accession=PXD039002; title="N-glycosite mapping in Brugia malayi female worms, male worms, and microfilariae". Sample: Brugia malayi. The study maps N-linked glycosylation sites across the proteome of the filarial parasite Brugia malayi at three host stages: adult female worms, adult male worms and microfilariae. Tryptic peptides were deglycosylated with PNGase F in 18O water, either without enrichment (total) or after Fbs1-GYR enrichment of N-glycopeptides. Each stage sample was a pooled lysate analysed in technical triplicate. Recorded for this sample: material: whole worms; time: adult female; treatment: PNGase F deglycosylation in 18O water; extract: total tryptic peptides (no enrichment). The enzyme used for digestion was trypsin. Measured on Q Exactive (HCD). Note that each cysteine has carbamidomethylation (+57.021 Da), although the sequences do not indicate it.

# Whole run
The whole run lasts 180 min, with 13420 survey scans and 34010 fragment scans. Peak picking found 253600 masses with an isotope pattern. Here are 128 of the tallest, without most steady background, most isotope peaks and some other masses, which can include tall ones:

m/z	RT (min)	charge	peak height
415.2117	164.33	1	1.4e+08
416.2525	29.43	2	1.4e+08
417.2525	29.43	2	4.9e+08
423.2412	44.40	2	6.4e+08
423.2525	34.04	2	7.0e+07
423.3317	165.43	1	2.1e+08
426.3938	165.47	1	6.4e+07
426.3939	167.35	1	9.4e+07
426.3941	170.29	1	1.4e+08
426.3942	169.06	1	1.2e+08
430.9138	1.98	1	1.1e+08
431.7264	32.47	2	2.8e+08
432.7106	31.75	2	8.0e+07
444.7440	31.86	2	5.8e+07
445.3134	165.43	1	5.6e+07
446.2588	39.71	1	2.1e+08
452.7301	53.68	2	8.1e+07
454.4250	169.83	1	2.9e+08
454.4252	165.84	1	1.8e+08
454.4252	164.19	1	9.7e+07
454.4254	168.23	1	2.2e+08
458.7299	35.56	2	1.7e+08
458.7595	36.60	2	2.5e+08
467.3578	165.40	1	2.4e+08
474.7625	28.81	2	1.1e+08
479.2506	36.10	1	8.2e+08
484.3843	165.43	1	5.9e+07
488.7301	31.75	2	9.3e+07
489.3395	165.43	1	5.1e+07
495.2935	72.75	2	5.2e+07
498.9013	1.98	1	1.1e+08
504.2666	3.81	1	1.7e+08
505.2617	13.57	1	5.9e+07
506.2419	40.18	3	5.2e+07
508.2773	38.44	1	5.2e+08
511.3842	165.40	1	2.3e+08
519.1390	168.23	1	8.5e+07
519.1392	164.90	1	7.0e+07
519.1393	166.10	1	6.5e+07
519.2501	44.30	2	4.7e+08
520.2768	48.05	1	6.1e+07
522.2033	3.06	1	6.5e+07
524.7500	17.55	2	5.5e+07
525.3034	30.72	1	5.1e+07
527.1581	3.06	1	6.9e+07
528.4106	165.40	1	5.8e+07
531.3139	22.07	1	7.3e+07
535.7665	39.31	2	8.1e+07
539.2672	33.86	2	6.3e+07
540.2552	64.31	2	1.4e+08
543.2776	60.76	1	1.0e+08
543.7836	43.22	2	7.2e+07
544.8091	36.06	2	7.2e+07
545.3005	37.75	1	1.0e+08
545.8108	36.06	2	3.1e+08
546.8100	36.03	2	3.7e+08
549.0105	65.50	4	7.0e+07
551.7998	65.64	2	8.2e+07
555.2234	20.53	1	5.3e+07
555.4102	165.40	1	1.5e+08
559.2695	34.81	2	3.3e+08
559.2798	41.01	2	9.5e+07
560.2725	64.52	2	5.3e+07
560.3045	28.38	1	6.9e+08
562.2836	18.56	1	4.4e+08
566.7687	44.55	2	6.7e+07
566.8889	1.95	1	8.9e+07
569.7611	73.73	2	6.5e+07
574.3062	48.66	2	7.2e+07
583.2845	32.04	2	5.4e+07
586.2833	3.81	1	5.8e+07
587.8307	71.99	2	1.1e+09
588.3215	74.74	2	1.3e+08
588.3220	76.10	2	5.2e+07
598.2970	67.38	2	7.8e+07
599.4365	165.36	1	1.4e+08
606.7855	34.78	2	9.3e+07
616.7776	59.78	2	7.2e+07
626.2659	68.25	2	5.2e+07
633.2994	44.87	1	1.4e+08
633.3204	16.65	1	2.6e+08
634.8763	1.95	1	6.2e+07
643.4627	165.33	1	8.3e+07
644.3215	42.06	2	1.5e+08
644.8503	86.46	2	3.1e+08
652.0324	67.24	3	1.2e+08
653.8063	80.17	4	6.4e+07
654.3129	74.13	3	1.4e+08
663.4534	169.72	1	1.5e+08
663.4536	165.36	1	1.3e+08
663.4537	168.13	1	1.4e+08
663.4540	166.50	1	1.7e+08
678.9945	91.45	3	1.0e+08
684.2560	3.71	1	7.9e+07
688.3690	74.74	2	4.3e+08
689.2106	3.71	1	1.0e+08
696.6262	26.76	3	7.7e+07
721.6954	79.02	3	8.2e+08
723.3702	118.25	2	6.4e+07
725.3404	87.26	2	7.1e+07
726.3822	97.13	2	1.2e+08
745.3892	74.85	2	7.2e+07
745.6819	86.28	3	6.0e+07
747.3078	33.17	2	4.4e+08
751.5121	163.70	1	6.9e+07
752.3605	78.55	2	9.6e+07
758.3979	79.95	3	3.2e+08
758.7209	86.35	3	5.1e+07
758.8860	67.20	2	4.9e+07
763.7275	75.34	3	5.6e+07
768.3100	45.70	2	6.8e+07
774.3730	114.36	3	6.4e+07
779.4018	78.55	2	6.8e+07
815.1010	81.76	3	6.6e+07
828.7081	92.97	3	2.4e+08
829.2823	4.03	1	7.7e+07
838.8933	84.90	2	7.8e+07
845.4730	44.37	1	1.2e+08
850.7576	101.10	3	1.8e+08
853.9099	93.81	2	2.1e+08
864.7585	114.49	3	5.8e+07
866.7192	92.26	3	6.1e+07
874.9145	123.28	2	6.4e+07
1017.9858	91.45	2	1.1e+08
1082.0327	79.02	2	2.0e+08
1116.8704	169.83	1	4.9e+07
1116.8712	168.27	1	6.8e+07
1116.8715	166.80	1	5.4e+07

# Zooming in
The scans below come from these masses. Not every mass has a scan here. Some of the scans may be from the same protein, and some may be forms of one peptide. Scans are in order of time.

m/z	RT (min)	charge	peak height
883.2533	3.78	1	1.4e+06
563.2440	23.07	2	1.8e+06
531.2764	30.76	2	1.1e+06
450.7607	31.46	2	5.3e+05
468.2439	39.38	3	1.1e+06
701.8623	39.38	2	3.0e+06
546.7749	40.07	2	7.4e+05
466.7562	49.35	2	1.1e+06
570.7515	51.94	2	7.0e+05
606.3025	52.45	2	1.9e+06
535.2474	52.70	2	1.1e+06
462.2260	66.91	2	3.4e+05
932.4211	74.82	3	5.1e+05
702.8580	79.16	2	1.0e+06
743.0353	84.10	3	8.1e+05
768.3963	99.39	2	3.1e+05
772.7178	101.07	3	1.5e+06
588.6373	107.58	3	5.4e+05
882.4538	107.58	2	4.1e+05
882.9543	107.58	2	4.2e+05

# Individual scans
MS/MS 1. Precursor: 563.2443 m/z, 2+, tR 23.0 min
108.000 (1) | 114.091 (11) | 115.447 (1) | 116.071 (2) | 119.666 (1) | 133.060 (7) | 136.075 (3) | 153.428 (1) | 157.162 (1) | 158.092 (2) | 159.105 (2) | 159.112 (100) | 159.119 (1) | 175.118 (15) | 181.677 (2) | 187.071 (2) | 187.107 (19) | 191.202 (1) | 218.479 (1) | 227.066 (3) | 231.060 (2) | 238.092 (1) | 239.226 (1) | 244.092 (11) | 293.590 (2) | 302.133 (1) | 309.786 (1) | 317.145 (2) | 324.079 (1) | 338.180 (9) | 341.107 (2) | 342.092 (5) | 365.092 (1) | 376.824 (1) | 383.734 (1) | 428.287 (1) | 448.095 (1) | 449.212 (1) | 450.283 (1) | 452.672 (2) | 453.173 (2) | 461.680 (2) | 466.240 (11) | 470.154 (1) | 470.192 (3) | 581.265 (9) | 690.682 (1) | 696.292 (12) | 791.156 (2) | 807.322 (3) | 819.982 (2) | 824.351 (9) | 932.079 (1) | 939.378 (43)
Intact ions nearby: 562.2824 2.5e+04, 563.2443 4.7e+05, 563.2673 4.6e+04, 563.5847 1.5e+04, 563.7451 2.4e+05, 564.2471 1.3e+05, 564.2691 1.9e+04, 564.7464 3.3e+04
Marked peaks: 175.118 is y_1 +R; 338.180 is y_2 +Y; 466.240 is y_3 +Q; 581.265 is y_4 +D; 696.292 is y_5 +D; 824.351 is y_6 +Q; 939.378 is y_7 +D; 470.192 is y_7(2+); 187.107 is b_2 +SV; 302.133 is b_3 +D; 158.092 is y_1-NH3; 449.212 is y_3-NH3; 807.322 is y_6-NH3; 461.680 is y_7-NH3(2+); 159.112 is a_2; 231.060 is internal DD; 244.092 is internal DQ; 136.075 is imm(Y)
Peptide call: SVDQDDQYR
Conf.: 99%
Lower-ranked matches: n/a

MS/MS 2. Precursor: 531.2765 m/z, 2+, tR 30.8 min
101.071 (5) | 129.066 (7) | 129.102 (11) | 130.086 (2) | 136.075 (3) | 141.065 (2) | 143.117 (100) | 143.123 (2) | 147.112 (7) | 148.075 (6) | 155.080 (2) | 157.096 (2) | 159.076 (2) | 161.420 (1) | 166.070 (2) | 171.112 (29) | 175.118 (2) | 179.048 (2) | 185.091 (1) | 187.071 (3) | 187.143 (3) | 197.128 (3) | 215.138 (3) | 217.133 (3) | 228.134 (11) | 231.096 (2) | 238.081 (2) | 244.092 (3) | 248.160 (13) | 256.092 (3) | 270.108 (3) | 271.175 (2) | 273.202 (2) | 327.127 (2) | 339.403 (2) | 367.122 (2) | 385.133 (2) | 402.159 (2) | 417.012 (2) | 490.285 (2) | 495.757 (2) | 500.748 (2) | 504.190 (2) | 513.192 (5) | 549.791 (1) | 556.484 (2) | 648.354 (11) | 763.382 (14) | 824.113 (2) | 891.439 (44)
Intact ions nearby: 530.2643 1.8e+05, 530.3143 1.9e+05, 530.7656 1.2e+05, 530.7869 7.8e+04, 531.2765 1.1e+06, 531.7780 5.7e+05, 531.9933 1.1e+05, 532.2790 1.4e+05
Marked peaks: 147.112 is y_1 +K; 248.160 is y_2 +T; 490.285 is y_4 +EI; 648.354 is y_6 +GT; 763.382 is y_7 +D; 891.439 is y_9 +GA; 495.757 is y_10(2+) +V; 171.112 is b_2 +AV; 228.134 is b_3 +G; 129.102 is y_1-H2O; 130.086 is y_1-NH3; 143.117 is a_2; 101.071 is internal GA-CO; 129.066 is internal GA; 141.065 is internal GT-H2O; 157.096 is internal VG; 159.076 is internal GT; 187.071 is internal AD; 187.143 is internal IT-CO; 197.128 is internal IT-H2O; 215.138 is internal IT; 231.096 is internal TE; 244.092 is internal GAD
Peptide call: AVGADGTEITK
Conf.: 99%
Lower-ranked matches: n/a

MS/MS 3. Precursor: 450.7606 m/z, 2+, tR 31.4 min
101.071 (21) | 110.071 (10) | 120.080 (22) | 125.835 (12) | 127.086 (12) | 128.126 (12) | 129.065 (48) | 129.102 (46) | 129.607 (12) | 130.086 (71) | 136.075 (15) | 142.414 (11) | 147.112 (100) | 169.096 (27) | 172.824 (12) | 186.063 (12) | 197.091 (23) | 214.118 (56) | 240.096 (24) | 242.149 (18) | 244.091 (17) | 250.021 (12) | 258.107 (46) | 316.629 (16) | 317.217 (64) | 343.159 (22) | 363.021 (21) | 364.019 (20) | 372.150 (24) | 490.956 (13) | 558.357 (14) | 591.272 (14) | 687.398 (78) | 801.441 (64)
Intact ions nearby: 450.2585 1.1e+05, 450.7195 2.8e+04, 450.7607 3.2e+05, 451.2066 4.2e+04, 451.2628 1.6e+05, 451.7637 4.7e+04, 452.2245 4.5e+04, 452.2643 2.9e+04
Marked peaks: 147.112 is y_1 +K; 317.217 is y_3 +AV; 558.357 is y_5 +QI; 687.398 is y_6 +E; 801.441 is y_7 +N; 214.118 is b_2 +VN; 343.159 is b_3 +E; 129.102 is y_1-H2O; 130.086 is y_1-NH3; 197.091 is b_2-NH3; 240.096 is internal EQ-H2O; 242.149 is internal QI; 244.091 is internal NE; 258.107 is internal EQ; 372.150 is internal NEQ; 101.071 is imm(Q)
Peptide call: VNEQIAVK
Conf.: 99%
Lower-ranked matches: n/a

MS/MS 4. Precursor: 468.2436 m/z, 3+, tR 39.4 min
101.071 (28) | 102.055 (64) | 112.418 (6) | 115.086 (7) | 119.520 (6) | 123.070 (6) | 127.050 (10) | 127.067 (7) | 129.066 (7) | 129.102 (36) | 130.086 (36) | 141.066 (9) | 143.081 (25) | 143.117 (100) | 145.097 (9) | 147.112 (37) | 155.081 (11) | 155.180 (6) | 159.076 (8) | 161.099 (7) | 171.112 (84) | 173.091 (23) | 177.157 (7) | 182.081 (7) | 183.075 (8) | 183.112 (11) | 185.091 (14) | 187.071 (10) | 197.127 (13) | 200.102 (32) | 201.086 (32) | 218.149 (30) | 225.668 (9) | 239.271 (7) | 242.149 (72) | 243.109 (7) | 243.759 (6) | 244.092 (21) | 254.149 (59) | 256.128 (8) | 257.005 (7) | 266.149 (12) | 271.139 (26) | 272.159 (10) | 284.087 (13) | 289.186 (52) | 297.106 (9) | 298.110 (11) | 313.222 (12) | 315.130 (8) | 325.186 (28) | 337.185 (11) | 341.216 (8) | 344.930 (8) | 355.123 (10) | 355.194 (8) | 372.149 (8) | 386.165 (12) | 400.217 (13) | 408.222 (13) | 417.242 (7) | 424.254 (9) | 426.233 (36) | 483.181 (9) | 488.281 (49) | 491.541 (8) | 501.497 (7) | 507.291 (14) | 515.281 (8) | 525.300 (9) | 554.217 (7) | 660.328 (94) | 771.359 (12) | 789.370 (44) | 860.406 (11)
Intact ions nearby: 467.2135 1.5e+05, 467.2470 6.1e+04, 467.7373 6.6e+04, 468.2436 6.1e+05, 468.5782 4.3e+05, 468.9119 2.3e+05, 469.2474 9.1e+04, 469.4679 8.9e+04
Marked peaks: 147.112 is y_1 +K; 218.149 is y_2 +A; 289.186 is y_3 +A; 145.097 is y_3(2+); 417.242 is y_4 +Q; 488.281 is y_5 +A; 660.328 is y_7 +GD; 789.370 is y_8 +E; 860.406 is y_9 +A; 171.112 is b_2 +VA; 242.149 is b_3 +A; 341.216 is b_4 +V; 129.102 is y_1-H2O; 130.086 is y_1-NH3; 272.159 is y_3-NH3; 400.217 is y_4-NH3; 771.359 is y_8-H2O; 424.254 is b_5-H2O; 525.300 is b_6-H2O; 143.117 is a_2; 313.222 is a_4; 115.086 is internal AA-CO; 143.081 is internal AA; 155.081 is internal TA-H2O; 159.076 is internal EG-CO; 173.091 is internal TA; 183.075 is internal AE-H2O; 187.071 is internal EG; 200.102 is internal AQ; 201.086 is internal AE; 244.092 is internal GDA; 271.139 is internal AQA; 315.130 is internal DAQ; 372.149 is internal GDAQ; 386.165 is internal DAQA; 101.071 is imm(Q); 102.055 is imm(E)
Peptide call: VAAVTTAEGDAQAAK
Conf.: 99%
Lower-ranked matches: n/a

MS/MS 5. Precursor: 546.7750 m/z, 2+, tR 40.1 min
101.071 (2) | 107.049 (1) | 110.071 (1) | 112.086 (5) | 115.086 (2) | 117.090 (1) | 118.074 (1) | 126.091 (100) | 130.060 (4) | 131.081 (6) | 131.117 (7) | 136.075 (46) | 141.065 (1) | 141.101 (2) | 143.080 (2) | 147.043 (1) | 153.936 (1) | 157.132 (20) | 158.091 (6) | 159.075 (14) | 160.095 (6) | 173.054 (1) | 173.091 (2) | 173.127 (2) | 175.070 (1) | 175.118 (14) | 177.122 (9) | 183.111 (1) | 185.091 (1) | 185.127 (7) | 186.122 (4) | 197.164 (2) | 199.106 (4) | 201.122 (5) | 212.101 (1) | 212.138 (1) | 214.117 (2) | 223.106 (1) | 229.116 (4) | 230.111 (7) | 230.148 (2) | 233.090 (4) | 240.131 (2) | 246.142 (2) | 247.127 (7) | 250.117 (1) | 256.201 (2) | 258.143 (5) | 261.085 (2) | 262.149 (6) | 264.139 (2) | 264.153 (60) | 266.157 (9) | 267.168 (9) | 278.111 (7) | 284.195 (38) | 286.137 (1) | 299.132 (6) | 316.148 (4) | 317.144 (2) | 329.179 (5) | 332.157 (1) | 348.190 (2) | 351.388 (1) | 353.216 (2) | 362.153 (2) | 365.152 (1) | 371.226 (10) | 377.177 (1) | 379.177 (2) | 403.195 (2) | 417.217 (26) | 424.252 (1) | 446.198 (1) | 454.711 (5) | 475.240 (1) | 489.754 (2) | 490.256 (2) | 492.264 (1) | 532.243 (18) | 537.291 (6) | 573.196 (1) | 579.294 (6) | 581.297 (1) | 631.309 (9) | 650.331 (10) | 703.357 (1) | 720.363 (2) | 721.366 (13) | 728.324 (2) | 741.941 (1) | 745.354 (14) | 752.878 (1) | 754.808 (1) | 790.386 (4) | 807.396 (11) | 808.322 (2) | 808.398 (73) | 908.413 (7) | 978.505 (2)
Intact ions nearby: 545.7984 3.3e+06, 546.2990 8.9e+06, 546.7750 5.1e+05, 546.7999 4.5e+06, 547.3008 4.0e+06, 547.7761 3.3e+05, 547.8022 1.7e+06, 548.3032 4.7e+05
Marked peaks: 175.118 is y_1 +R; 417.217 is y_4 +GGQ; 532.243 is y_5 +D; 631.309 is y_6 +V; 745.354 is y_7 +N; 908.413 is y_8 +Y; 454.711 is y_8(2+); 185.127 is b_2 +AL; 348.190 is b_3 +Y; 158.091 is y_1-NH3; 728.324 is y_7-NH3; 446.198 is y_8-NH3(2+); 157.132 is a_2; 377.177 is internal YNV; 101.071 is imm(Q); 112.086 is imm(R-NH3); 136.075 is imm(Y)
Peptide call: ALYNVDGGQR
Conf.: 99%
Lower-ranked matches: n/a

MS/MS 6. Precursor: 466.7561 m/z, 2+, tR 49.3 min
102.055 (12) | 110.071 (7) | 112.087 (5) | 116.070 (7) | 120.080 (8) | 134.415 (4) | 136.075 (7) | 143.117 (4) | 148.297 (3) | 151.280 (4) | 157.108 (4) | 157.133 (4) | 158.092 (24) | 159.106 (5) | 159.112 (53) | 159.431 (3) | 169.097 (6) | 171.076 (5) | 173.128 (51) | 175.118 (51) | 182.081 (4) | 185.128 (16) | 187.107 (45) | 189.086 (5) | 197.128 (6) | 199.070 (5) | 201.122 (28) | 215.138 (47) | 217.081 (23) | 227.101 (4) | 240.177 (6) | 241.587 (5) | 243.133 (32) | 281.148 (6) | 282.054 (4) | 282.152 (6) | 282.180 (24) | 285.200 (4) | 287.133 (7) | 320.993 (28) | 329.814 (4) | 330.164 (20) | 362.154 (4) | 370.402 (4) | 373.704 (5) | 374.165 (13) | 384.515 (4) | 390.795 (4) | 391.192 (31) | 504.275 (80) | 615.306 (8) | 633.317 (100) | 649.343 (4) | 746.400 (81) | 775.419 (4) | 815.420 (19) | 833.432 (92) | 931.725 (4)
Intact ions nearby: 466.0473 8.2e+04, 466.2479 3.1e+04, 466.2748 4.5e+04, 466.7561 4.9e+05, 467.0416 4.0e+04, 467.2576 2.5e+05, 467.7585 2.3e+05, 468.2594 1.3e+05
Marked peaks: 175.118 is y_1 +R; 391.192 is y_3 +SE; 504.275 is y_4 +L; 633.317 is y_5 +E; 746.400 is y_6 +L; 373.704 is y_6(2+); 833.432 is y_7 +S; 187.107 is b_2 +VS; 157.108 is y_1-H2O; 158.092 is y_1-NH3; 287.133 is y_2-NH3; 374.165 is y_3-NH3; 615.306 is y_5-H2O; 815.420 is y_7-H2O; 169.097 is b_2-H2O; 282.180 is b_3-H2O; 159.112 is a_2; 173.128 is internal SL-CO; 189.086 is internal SE-CO; 199.070 is internal SE-H2O; 201.122 is internal SL; 215.138 is internal LE-CO; 217.081 is internal SE; 243.133 is internal LE; 330.164 is internal SLE; 102.055 is imm(E); 112.087 is imm(R-NH3)
Peptide call: VSLELSER
Conf.: 99%
Lower-ranked matches: n/a

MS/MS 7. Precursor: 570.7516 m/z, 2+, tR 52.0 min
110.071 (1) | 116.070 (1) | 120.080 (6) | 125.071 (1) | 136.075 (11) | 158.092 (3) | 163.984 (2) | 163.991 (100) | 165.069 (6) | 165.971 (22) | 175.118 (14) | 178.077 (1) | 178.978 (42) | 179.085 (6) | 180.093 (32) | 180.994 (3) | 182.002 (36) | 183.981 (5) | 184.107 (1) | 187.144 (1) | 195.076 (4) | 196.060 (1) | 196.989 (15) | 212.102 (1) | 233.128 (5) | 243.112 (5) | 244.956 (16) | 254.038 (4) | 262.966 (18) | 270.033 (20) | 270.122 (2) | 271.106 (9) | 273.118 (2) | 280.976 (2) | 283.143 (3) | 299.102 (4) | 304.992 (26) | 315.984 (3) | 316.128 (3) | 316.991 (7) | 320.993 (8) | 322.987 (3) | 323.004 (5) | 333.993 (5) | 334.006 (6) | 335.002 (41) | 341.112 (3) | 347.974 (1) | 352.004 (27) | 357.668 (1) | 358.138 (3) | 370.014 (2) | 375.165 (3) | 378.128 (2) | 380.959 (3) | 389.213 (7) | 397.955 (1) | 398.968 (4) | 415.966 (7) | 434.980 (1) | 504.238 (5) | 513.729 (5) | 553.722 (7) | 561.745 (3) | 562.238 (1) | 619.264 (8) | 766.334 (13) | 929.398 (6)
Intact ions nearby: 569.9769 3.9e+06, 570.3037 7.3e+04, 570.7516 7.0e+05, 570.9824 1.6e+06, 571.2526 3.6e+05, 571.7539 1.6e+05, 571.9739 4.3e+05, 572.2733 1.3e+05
Marked peaks: 175.118 is y_1 +R; 389.213 is y_3 +VD; 504.238 is y_4 +D; 619.264 is y_5 +D; 766.334 is y_6 +F; 929.398 is y_7 +Y; 513.729 is y_8(2+) +P; 212.102 is b_2 +NP; 375.165 is b_3 +Y; 158.092 is y_1-NH3; 273.118 is y_2-NH3; 195.076 is b_2-NH3; 358.138 is b_3-NH3; 184.107 is a_2; 561.745 is precursor-H2O(2+); 562.238 is precursor-NH3(2+); 120.080 is imm(F); 136.075 is imm(Y)
Peptide call: NPYFDDVDR
Conf.: 99%
Lower-ranked matches: n/a

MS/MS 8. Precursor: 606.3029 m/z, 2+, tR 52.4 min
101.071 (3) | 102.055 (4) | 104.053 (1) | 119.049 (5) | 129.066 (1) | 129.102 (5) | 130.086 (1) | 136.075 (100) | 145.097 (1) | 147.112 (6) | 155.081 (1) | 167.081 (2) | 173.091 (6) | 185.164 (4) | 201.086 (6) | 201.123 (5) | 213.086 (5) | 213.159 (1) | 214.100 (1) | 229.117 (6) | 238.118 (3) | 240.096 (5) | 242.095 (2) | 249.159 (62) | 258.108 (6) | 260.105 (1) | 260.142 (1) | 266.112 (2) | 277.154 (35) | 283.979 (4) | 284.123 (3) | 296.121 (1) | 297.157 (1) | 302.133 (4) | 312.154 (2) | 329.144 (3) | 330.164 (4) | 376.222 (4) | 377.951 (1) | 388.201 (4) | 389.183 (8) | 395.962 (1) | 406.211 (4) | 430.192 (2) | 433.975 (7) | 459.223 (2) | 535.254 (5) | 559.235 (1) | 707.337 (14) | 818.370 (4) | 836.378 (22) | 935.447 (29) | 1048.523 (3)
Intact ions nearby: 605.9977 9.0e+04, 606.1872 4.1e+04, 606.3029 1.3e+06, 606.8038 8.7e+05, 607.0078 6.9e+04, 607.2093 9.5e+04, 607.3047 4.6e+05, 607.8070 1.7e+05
Marked peaks: 147.112 is y_1 +K; 406.211 is y_3 +QM; 535.254 is y_4 +E; 707.337 is y_6 +TA; 836.378 is y_7 +E; 935.447 is y_8 +V; 1048.523 is y_9 +L; 277.154 is b_2 +YL; 376.222 is b_3 +V; 129.102 is y_1-H2O; 130.086 is y_1-NH3; 260.142 is y_2-H2O; 388.201 is y_3-H2O; 389.183 is y_3-NH3; 818.370 is y_7-H2O; 459.223 is y_8-H2O(2+); 249.159 is a_2; 145.097 is internal TA-CO; 155.081 is internal TA-H2O; 173.091 is internal TA; 185.164 is internal LV-CO; 201.086 is internal AE; 201.123 is internal VE-CO; 213.159 is internal LV; 229.117 is internal VE; 240.096 is internal EQ-H2O; 258.108 is internal EQ; 260.105 is internal QM; 284.123 is internal ETA-H2O; 302.133 is internal ETA; 312.154 is internal VET-H2O; 329.144 is internal AEQ; 330.164 is internal VET; 430.192 is internal TAEQ; 101.071 is imm(Q); 102.055 is imm(E); 104.053 is imm(M); 136.075 is imm(Y)
Peptide call: YLVETAEQMK
Conf.: 99%
Lower-ranked matches: n/a

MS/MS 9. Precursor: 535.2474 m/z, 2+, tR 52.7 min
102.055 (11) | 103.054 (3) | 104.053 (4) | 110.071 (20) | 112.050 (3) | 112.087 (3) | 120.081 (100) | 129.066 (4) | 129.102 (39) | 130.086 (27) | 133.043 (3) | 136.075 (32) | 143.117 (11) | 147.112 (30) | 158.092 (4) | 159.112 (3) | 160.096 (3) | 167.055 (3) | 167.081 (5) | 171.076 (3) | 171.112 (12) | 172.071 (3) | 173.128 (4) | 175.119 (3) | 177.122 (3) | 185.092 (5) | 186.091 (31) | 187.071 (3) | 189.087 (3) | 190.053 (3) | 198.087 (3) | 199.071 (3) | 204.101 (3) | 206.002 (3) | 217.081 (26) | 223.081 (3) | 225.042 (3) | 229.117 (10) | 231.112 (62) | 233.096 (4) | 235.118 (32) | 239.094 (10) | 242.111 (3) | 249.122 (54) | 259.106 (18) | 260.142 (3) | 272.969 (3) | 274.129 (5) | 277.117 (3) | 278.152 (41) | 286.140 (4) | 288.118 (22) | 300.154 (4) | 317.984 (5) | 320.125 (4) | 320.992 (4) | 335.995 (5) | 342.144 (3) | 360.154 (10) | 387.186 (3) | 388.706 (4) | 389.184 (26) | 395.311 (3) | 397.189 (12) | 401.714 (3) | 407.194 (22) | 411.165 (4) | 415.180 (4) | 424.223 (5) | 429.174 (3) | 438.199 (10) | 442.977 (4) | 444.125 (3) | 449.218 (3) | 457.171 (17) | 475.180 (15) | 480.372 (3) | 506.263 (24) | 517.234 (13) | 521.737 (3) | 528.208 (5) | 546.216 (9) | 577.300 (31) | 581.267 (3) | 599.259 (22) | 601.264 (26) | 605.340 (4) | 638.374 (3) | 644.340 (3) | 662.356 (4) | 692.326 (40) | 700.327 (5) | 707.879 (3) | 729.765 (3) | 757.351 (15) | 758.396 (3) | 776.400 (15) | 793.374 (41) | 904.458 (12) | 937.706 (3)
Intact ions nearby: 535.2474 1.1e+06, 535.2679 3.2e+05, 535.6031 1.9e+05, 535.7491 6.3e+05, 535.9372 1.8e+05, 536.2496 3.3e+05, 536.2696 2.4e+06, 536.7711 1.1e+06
Marked peaks: 147.112 is y_1 +K; 278.152 is y_2 +M; 407.194 is y_3 +E; 506.263 is y_4 +V; 577.300 is y_5 +A; 692.326 is y_6 +D; 793.374 is y_7 +T; 397.189 is y_7(2+); 277.117 is b_2 +EF; 129.102 is y_1-H2O; 130.086 is y_1-NH3; 260.142 is y_2-H2O; 389.184 is y_3-H2O; 259.106 is b_2-H2O; 360.154 is b_3-H2O; 475.180 is b_4-H2O; 546.216 is b_5-H2O; 102.055 is a_1; 249.122 is a_2; 143.117 is internal AV-CO; 171.112 is internal AV; 187.071 is internal DA; 189.087 is internal TD-CO; 199.071 is internal TD-H2O; 217.081 is internal TD; 229.117 is internal VE; 286.140 is internal DAV; 288.118 is internal TDA; 300.154 is internal AVE; 387.186 is internal TDAV; 415.180 is internal DAVE; 104.053 is imm(M); 120.081 is imm(F)
Peptide call: EFTDAVEMK
Conf.: 99%
Lower-ranked matches: n/a

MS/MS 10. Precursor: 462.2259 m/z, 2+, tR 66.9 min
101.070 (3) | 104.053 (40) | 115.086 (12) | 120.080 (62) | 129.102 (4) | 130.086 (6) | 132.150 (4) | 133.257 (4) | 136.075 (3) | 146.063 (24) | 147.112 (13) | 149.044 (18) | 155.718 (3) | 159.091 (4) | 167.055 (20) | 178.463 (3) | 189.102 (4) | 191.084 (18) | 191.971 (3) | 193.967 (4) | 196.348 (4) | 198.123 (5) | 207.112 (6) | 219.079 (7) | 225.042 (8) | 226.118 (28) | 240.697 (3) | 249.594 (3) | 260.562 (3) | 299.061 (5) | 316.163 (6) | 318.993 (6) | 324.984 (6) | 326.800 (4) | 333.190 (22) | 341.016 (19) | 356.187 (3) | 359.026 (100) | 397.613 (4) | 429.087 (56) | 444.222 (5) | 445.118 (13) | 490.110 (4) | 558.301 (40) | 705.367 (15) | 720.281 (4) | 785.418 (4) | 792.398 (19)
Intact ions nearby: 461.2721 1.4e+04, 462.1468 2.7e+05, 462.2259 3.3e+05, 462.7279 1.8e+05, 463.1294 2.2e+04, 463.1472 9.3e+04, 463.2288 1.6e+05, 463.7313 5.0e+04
Marked peaks: 147.112 is y_1 +K; 333.190 is y_2 +W; 558.301 is y_4 +PQ; 705.367 is y_5 +F; 792.398 is y_6 +S; 219.079 is b_2 +MS; 129.102 is y_1-H2O; 130.086 is y_1-NH3; 316.163 is y_2-NH3; 444.222 is y_3-NH3; 191.084 is a_2; 101.070 is imm(Q); 104.053 is imm(M); 120.080 is imm(F); 159.091 is imm(W)
Peptide call: MSFPQWK
Conf.: 99%
Lower-ranked matches: n/a

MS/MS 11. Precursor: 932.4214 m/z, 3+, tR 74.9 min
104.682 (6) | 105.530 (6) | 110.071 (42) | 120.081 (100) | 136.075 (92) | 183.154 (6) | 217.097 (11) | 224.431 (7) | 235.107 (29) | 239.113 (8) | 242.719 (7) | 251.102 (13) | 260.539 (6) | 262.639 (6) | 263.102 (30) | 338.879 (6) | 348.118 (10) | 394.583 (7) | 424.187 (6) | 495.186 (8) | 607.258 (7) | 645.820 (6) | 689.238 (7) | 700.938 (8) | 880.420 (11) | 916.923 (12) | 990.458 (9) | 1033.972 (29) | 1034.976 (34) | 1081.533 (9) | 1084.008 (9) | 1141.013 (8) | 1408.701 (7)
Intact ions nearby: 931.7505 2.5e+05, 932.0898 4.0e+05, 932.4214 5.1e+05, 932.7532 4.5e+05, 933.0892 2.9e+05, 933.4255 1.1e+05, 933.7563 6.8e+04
Marked peaks: 880.420 is y_7; 916.923 is y_17(2+); 990.458 is y_18(2+) +F; 1033.972 is y_19(2+) +S; 1141.013 is y_21(2+) +DV; 263.102 is b_2 +FD; 495.186 is b_4-H2O; 235.107 is a_2; 239.113 is internal TH; 251.102 is internal YS; 110.071 is imm(H); 120.081 is imm(F); 136.075 is imm(Y)
Peptide call: FDYSDVSFGNTHSQGATVTITCTER selected as M+2
Conf.: 90%
Lower-ranked matches: n/a

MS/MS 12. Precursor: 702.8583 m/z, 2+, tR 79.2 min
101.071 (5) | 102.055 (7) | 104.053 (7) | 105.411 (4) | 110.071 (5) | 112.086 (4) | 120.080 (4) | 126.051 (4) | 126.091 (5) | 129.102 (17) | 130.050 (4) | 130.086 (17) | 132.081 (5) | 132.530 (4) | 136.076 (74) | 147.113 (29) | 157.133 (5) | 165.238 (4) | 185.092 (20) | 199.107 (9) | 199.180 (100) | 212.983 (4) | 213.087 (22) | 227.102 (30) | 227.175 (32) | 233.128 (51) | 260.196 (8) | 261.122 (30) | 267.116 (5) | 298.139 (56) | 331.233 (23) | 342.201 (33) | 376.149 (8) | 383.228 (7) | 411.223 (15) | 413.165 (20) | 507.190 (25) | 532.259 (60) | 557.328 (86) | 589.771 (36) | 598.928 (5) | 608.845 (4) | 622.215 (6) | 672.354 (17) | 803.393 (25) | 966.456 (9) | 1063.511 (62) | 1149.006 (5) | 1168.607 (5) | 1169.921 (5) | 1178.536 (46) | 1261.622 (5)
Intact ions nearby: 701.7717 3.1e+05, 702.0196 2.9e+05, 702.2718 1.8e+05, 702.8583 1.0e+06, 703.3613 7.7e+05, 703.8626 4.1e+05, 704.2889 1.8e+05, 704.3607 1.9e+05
Marked peaks: 147.113 is y_1 +K; 260.196 is y_2 +I; 331.233 is y_3 +A; 557.328 is y_5 +PE; 672.354 is y_6 +D; 803.393 is y_7 +M; 966.456 is y_8 +Y; 1063.511 is y_9 +P; 532.259 is y_9(2+); 1178.536 is y_10 +D; 589.771 is y_10(2+); 227.175 is b_2 +IL; 342.201 is b_3 +D; 129.102 is y_1-H2O; 130.086 is y_1-NH3; 199.180 is a_2; 185.092 is internal DP-CO; 199.107 is internal PE-CO; 213.087 is internal DP; 227.102 is internal PE; 233.128 is internal PY-CO; 261.122 is internal PY; 298.139 is internal PEA; 376.149 is internal DPY; 411.223 is internal PEAI; 413.165 is internal DPEA; 507.190 is internal DPYM; 102.055 is imm(E); 104.053 is imm(M); 136.076 is imm(Y)
Peptide call: ILDPYMDPEAIK
Conf.: 99%
Lower-ranked matches: n/a

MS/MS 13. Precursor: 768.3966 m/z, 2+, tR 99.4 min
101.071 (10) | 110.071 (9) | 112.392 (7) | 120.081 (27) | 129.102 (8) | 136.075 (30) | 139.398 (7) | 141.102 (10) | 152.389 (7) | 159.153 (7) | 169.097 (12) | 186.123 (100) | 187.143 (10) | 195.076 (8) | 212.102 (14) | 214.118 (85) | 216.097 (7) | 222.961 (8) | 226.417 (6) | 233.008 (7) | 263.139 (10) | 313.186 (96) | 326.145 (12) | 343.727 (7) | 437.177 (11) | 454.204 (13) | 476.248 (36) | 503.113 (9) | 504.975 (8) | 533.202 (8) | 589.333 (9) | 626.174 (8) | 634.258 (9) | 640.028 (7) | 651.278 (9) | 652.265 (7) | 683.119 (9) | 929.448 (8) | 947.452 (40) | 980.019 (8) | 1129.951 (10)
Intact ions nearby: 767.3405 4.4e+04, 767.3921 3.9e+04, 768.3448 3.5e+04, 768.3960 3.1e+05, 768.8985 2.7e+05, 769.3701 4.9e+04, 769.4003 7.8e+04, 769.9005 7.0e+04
Marked peaks: 947.452 is y_8; 214.118 is b_2 +NV; 313.186 is b_3 +V; 476.248 is b_4 +Y; 589.333 is b_5 +L; 929.448 is y_8-H2O; 186.123 is a_2; 212.102 is internal PN; 216.097 is internal NT; 263.139 is internal VY; 326.145 is internal PNN; 454.204 is internal PNNQ; 101.071 is imm(Q); 120.081 is imm(F); 136.075 is imm(Y)
Peptide call: NVVYLPNNQNTLF
Conf.: 65%
Lower-ranked matches: none of these (prob. 35%)

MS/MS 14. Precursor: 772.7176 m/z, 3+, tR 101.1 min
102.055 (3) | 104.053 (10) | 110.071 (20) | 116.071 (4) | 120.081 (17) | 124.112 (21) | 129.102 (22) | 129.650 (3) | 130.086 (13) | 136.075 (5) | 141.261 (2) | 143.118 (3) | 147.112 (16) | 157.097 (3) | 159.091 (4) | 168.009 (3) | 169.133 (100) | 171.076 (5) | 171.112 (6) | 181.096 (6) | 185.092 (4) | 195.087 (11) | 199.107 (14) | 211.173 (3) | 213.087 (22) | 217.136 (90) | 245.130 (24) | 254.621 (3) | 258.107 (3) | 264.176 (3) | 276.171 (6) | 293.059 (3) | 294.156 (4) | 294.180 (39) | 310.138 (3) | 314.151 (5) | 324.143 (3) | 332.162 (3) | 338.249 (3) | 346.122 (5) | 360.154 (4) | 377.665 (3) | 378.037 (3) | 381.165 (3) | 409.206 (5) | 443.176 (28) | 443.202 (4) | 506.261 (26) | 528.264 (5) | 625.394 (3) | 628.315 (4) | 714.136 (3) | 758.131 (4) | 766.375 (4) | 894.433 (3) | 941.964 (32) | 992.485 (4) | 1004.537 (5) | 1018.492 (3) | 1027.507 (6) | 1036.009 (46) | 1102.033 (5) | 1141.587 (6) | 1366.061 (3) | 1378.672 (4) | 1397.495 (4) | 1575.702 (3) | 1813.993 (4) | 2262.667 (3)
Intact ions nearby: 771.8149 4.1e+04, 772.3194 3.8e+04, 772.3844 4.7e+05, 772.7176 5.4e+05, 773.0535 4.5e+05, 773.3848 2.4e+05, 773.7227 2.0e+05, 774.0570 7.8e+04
Marked peaks: 147.112 is y_1 +K; 294.180 is y_2 +F; 409.206 is y_3 +D; 506.261 is y_4 +P; 1004.537 is y_9; 1141.587 is y_10 +H; 941.964 is y_16(2+); 992.485 is y_17(2+) +T; 1036.009 is y_18(2+) +S; 245.130 is b_2 +IM; 332.162 is b_3 +S; 129.102 is y_1-H2O; 130.086 is y_1-NH3; 276.171 is y_2-H2O; 314.151 is b_3-H2O; 217.136 is a_2; 766.375 is precursor-H2O(3+); 157.097 is internal GV; 171.112 is internal TP-CO; 181.096 is internal TP-H2O; 185.092 is internal PD-CO; 195.087 is internal HG; 199.107 is internal TP; 213.087 is internal PD; 294.156 is internal HGV; 324.143 is internal WH; 346.122 is internal TED; 360.154 is internal PDF; 381.165 is internal WHG; 443.176 is internal PTED; 102.055 is imm(E); 104.053 is imm(M); 110.071 is imm(H); 120.081 is imm(F); 159.091 is imm(W)
Peptide call: IMSTPTEDIWHGVTQLPDFK selected as M+1
Conf.: 90%
Lower-ranked matches: n/a

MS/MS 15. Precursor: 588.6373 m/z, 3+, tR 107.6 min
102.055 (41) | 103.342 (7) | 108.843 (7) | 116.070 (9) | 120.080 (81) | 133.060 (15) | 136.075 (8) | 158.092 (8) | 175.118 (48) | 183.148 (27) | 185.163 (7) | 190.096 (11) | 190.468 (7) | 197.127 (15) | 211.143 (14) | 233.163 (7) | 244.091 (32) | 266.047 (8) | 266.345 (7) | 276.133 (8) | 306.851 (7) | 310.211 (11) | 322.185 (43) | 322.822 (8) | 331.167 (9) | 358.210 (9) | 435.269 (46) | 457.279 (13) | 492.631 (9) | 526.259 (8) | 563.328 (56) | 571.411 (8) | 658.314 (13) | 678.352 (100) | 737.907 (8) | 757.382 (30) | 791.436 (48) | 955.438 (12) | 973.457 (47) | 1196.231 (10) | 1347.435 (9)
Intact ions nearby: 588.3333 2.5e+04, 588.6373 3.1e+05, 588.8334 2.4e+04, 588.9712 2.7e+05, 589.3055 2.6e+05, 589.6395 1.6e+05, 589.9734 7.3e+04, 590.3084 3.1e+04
Marked peaks: 175.118 is y_1 +R; 322.185 is y_2 +F; 435.269 is y_3 +I; 563.328 is y_4 +Q; 678.352 is y_5 +D; 791.436 is y_6 +I; 197.127 is b_2 +VP; 310.211 is b_3 +L; 457.279 is b_4 +F; 757.382 is b_7 +QGD; 973.457 is b_9 +SE; 158.092 is y_1-NH3; 331.167 is y_5-NH3(2+); 955.438 is b_9-H2O; 183.148 is internal PL-CO; 211.143 is internal PL; 244.091 is internal DQ; 276.133 is internal FQ; 358.210 is internal PLF; 658.314 is internal PLFQGD; 102.055 is imm(E); 120.080 is imm(F)
Peptide call: VPLFQGDSEIDQIFR
Conf.: 99%
Lower-ranked matches: n/a

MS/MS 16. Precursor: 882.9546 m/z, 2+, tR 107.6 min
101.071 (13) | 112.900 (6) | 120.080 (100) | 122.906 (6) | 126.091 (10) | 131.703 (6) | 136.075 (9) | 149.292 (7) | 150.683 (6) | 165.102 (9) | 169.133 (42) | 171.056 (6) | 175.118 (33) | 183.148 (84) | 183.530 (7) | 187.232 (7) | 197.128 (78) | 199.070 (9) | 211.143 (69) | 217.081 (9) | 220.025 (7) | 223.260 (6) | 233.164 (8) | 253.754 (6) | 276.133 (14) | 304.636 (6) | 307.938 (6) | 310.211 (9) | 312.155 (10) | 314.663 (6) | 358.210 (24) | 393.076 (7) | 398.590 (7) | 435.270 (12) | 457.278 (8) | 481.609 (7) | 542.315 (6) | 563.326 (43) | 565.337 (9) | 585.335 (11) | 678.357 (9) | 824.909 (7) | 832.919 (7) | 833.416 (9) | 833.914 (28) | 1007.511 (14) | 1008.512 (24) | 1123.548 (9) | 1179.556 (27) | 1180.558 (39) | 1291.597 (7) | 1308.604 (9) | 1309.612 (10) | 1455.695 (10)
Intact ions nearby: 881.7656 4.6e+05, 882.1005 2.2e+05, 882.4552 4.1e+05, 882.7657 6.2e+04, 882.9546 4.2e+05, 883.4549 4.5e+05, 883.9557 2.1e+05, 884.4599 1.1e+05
Marked peaks: 175.118 is y_1 +R; 435.270 is y_3 +IF; 563.326 is y_4 +Q; 678.357 is y_5 +D; 1007.511 is y_8 +SEI; 1179.556 is y_10 +GD; 832.919 is y_14(2+); 197.128 is b_2 +VP; 310.211 is b_3 +L; 457.278 is b_4 +F; 585.335 is b_5 +Q; 169.133 is a_2; 183.148 is internal PL-CO; 199.070 is internal SE-H2O; 211.143 is internal PL; 217.081 is internal SE; 276.133 is internal FQ; 358.210 is internal PLF; 101.071 is imm(Q); 120.080 is imm(F); 833.416 is y_14(2+) 13C; 1008.512 is y_8 13C; 1180.558 is y_10 13C
Peptide call: VPLFQGDSEIDQIFR selected as M+1
Conf.: 99%
Lower-ranked matches: n/a

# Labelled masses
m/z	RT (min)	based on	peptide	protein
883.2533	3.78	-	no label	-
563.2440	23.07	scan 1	SVDQDDQYR	C6 domain-containing protein (A0A4E9ESI5)
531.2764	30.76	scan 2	AVGADGTEITK	Bm2376 (A0A0H5S420)
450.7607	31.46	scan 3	VNEQIAVK	Bm2376 (A0A0H5S420)
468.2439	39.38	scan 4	VAAVTTAEGDAQAAK	bma-phb-1
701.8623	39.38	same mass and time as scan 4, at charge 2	VAAVTTAEGDAQAAK	bma-phb-1
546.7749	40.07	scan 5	ALYNVDGGQR	bma-phb-1
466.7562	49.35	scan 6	VSLELSER	bma-phb-1
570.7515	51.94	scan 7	NPYFDDVDR	bma-cdk-1.2
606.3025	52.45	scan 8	YLVETAEQMK	bma-phb-1
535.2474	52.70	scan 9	EFTDAVEMK	bma-phb-1
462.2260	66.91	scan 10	MSFPQWK	bma-cdk-1.2
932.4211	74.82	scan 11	FDYSDVSFGNTHSQGATVTITCTER selected as M+2	C6 domain-containing protein (A0A4E9ESI5)
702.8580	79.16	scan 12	ILDPYMDPEAIK	bma-cdk-1.2
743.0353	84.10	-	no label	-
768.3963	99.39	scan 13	NVVYLPNNQNTLF (uncertain)	bma-phb-1, if the peptide is right
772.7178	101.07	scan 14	IMSTPTEDIWHGVTQLPDFK selected as M+1	bma-cdk-1.2
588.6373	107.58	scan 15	VPLFQGDSEIDQIFR	bma-cdk-1.2
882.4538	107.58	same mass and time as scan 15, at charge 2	VPLFQGDSEIDQIFR	bma-cdk-1.2
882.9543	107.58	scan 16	VPLFQGDSEIDQIFR selected as M+1	bma-cdk-1.2

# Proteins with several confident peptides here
- Scans 1 and 11: 2 peptides of C6 domain-containing protein (Bm4911, A0A4E9ESI5). These scans cover residues 50-83 of its 133 residues.
- Scans 2 and 3: 2 peptides of Bm2376 (Bm2376, A0A0H5S420). These scans cover residues 1007-1014 and 1161-1171 of its 1477 residues.
- Scans 4, 5, 6, 8 and 9: 5 peptides of Prohibitin (bma-phb-1, A0A0J9YC91). These scans cover residues 29-38, 153-160, 181-189 and 201-225 of its 276 residues. Scan 13 may belong here too.
- Scans 7, 10, 12, 14, 15 and 16: 5 peptides of Bm5591 (bma-cdk-1.2, A0A0K0JJI5). These scans cover residues 209-223, 227-253, 260-271 and 293-301 of its 320 residues.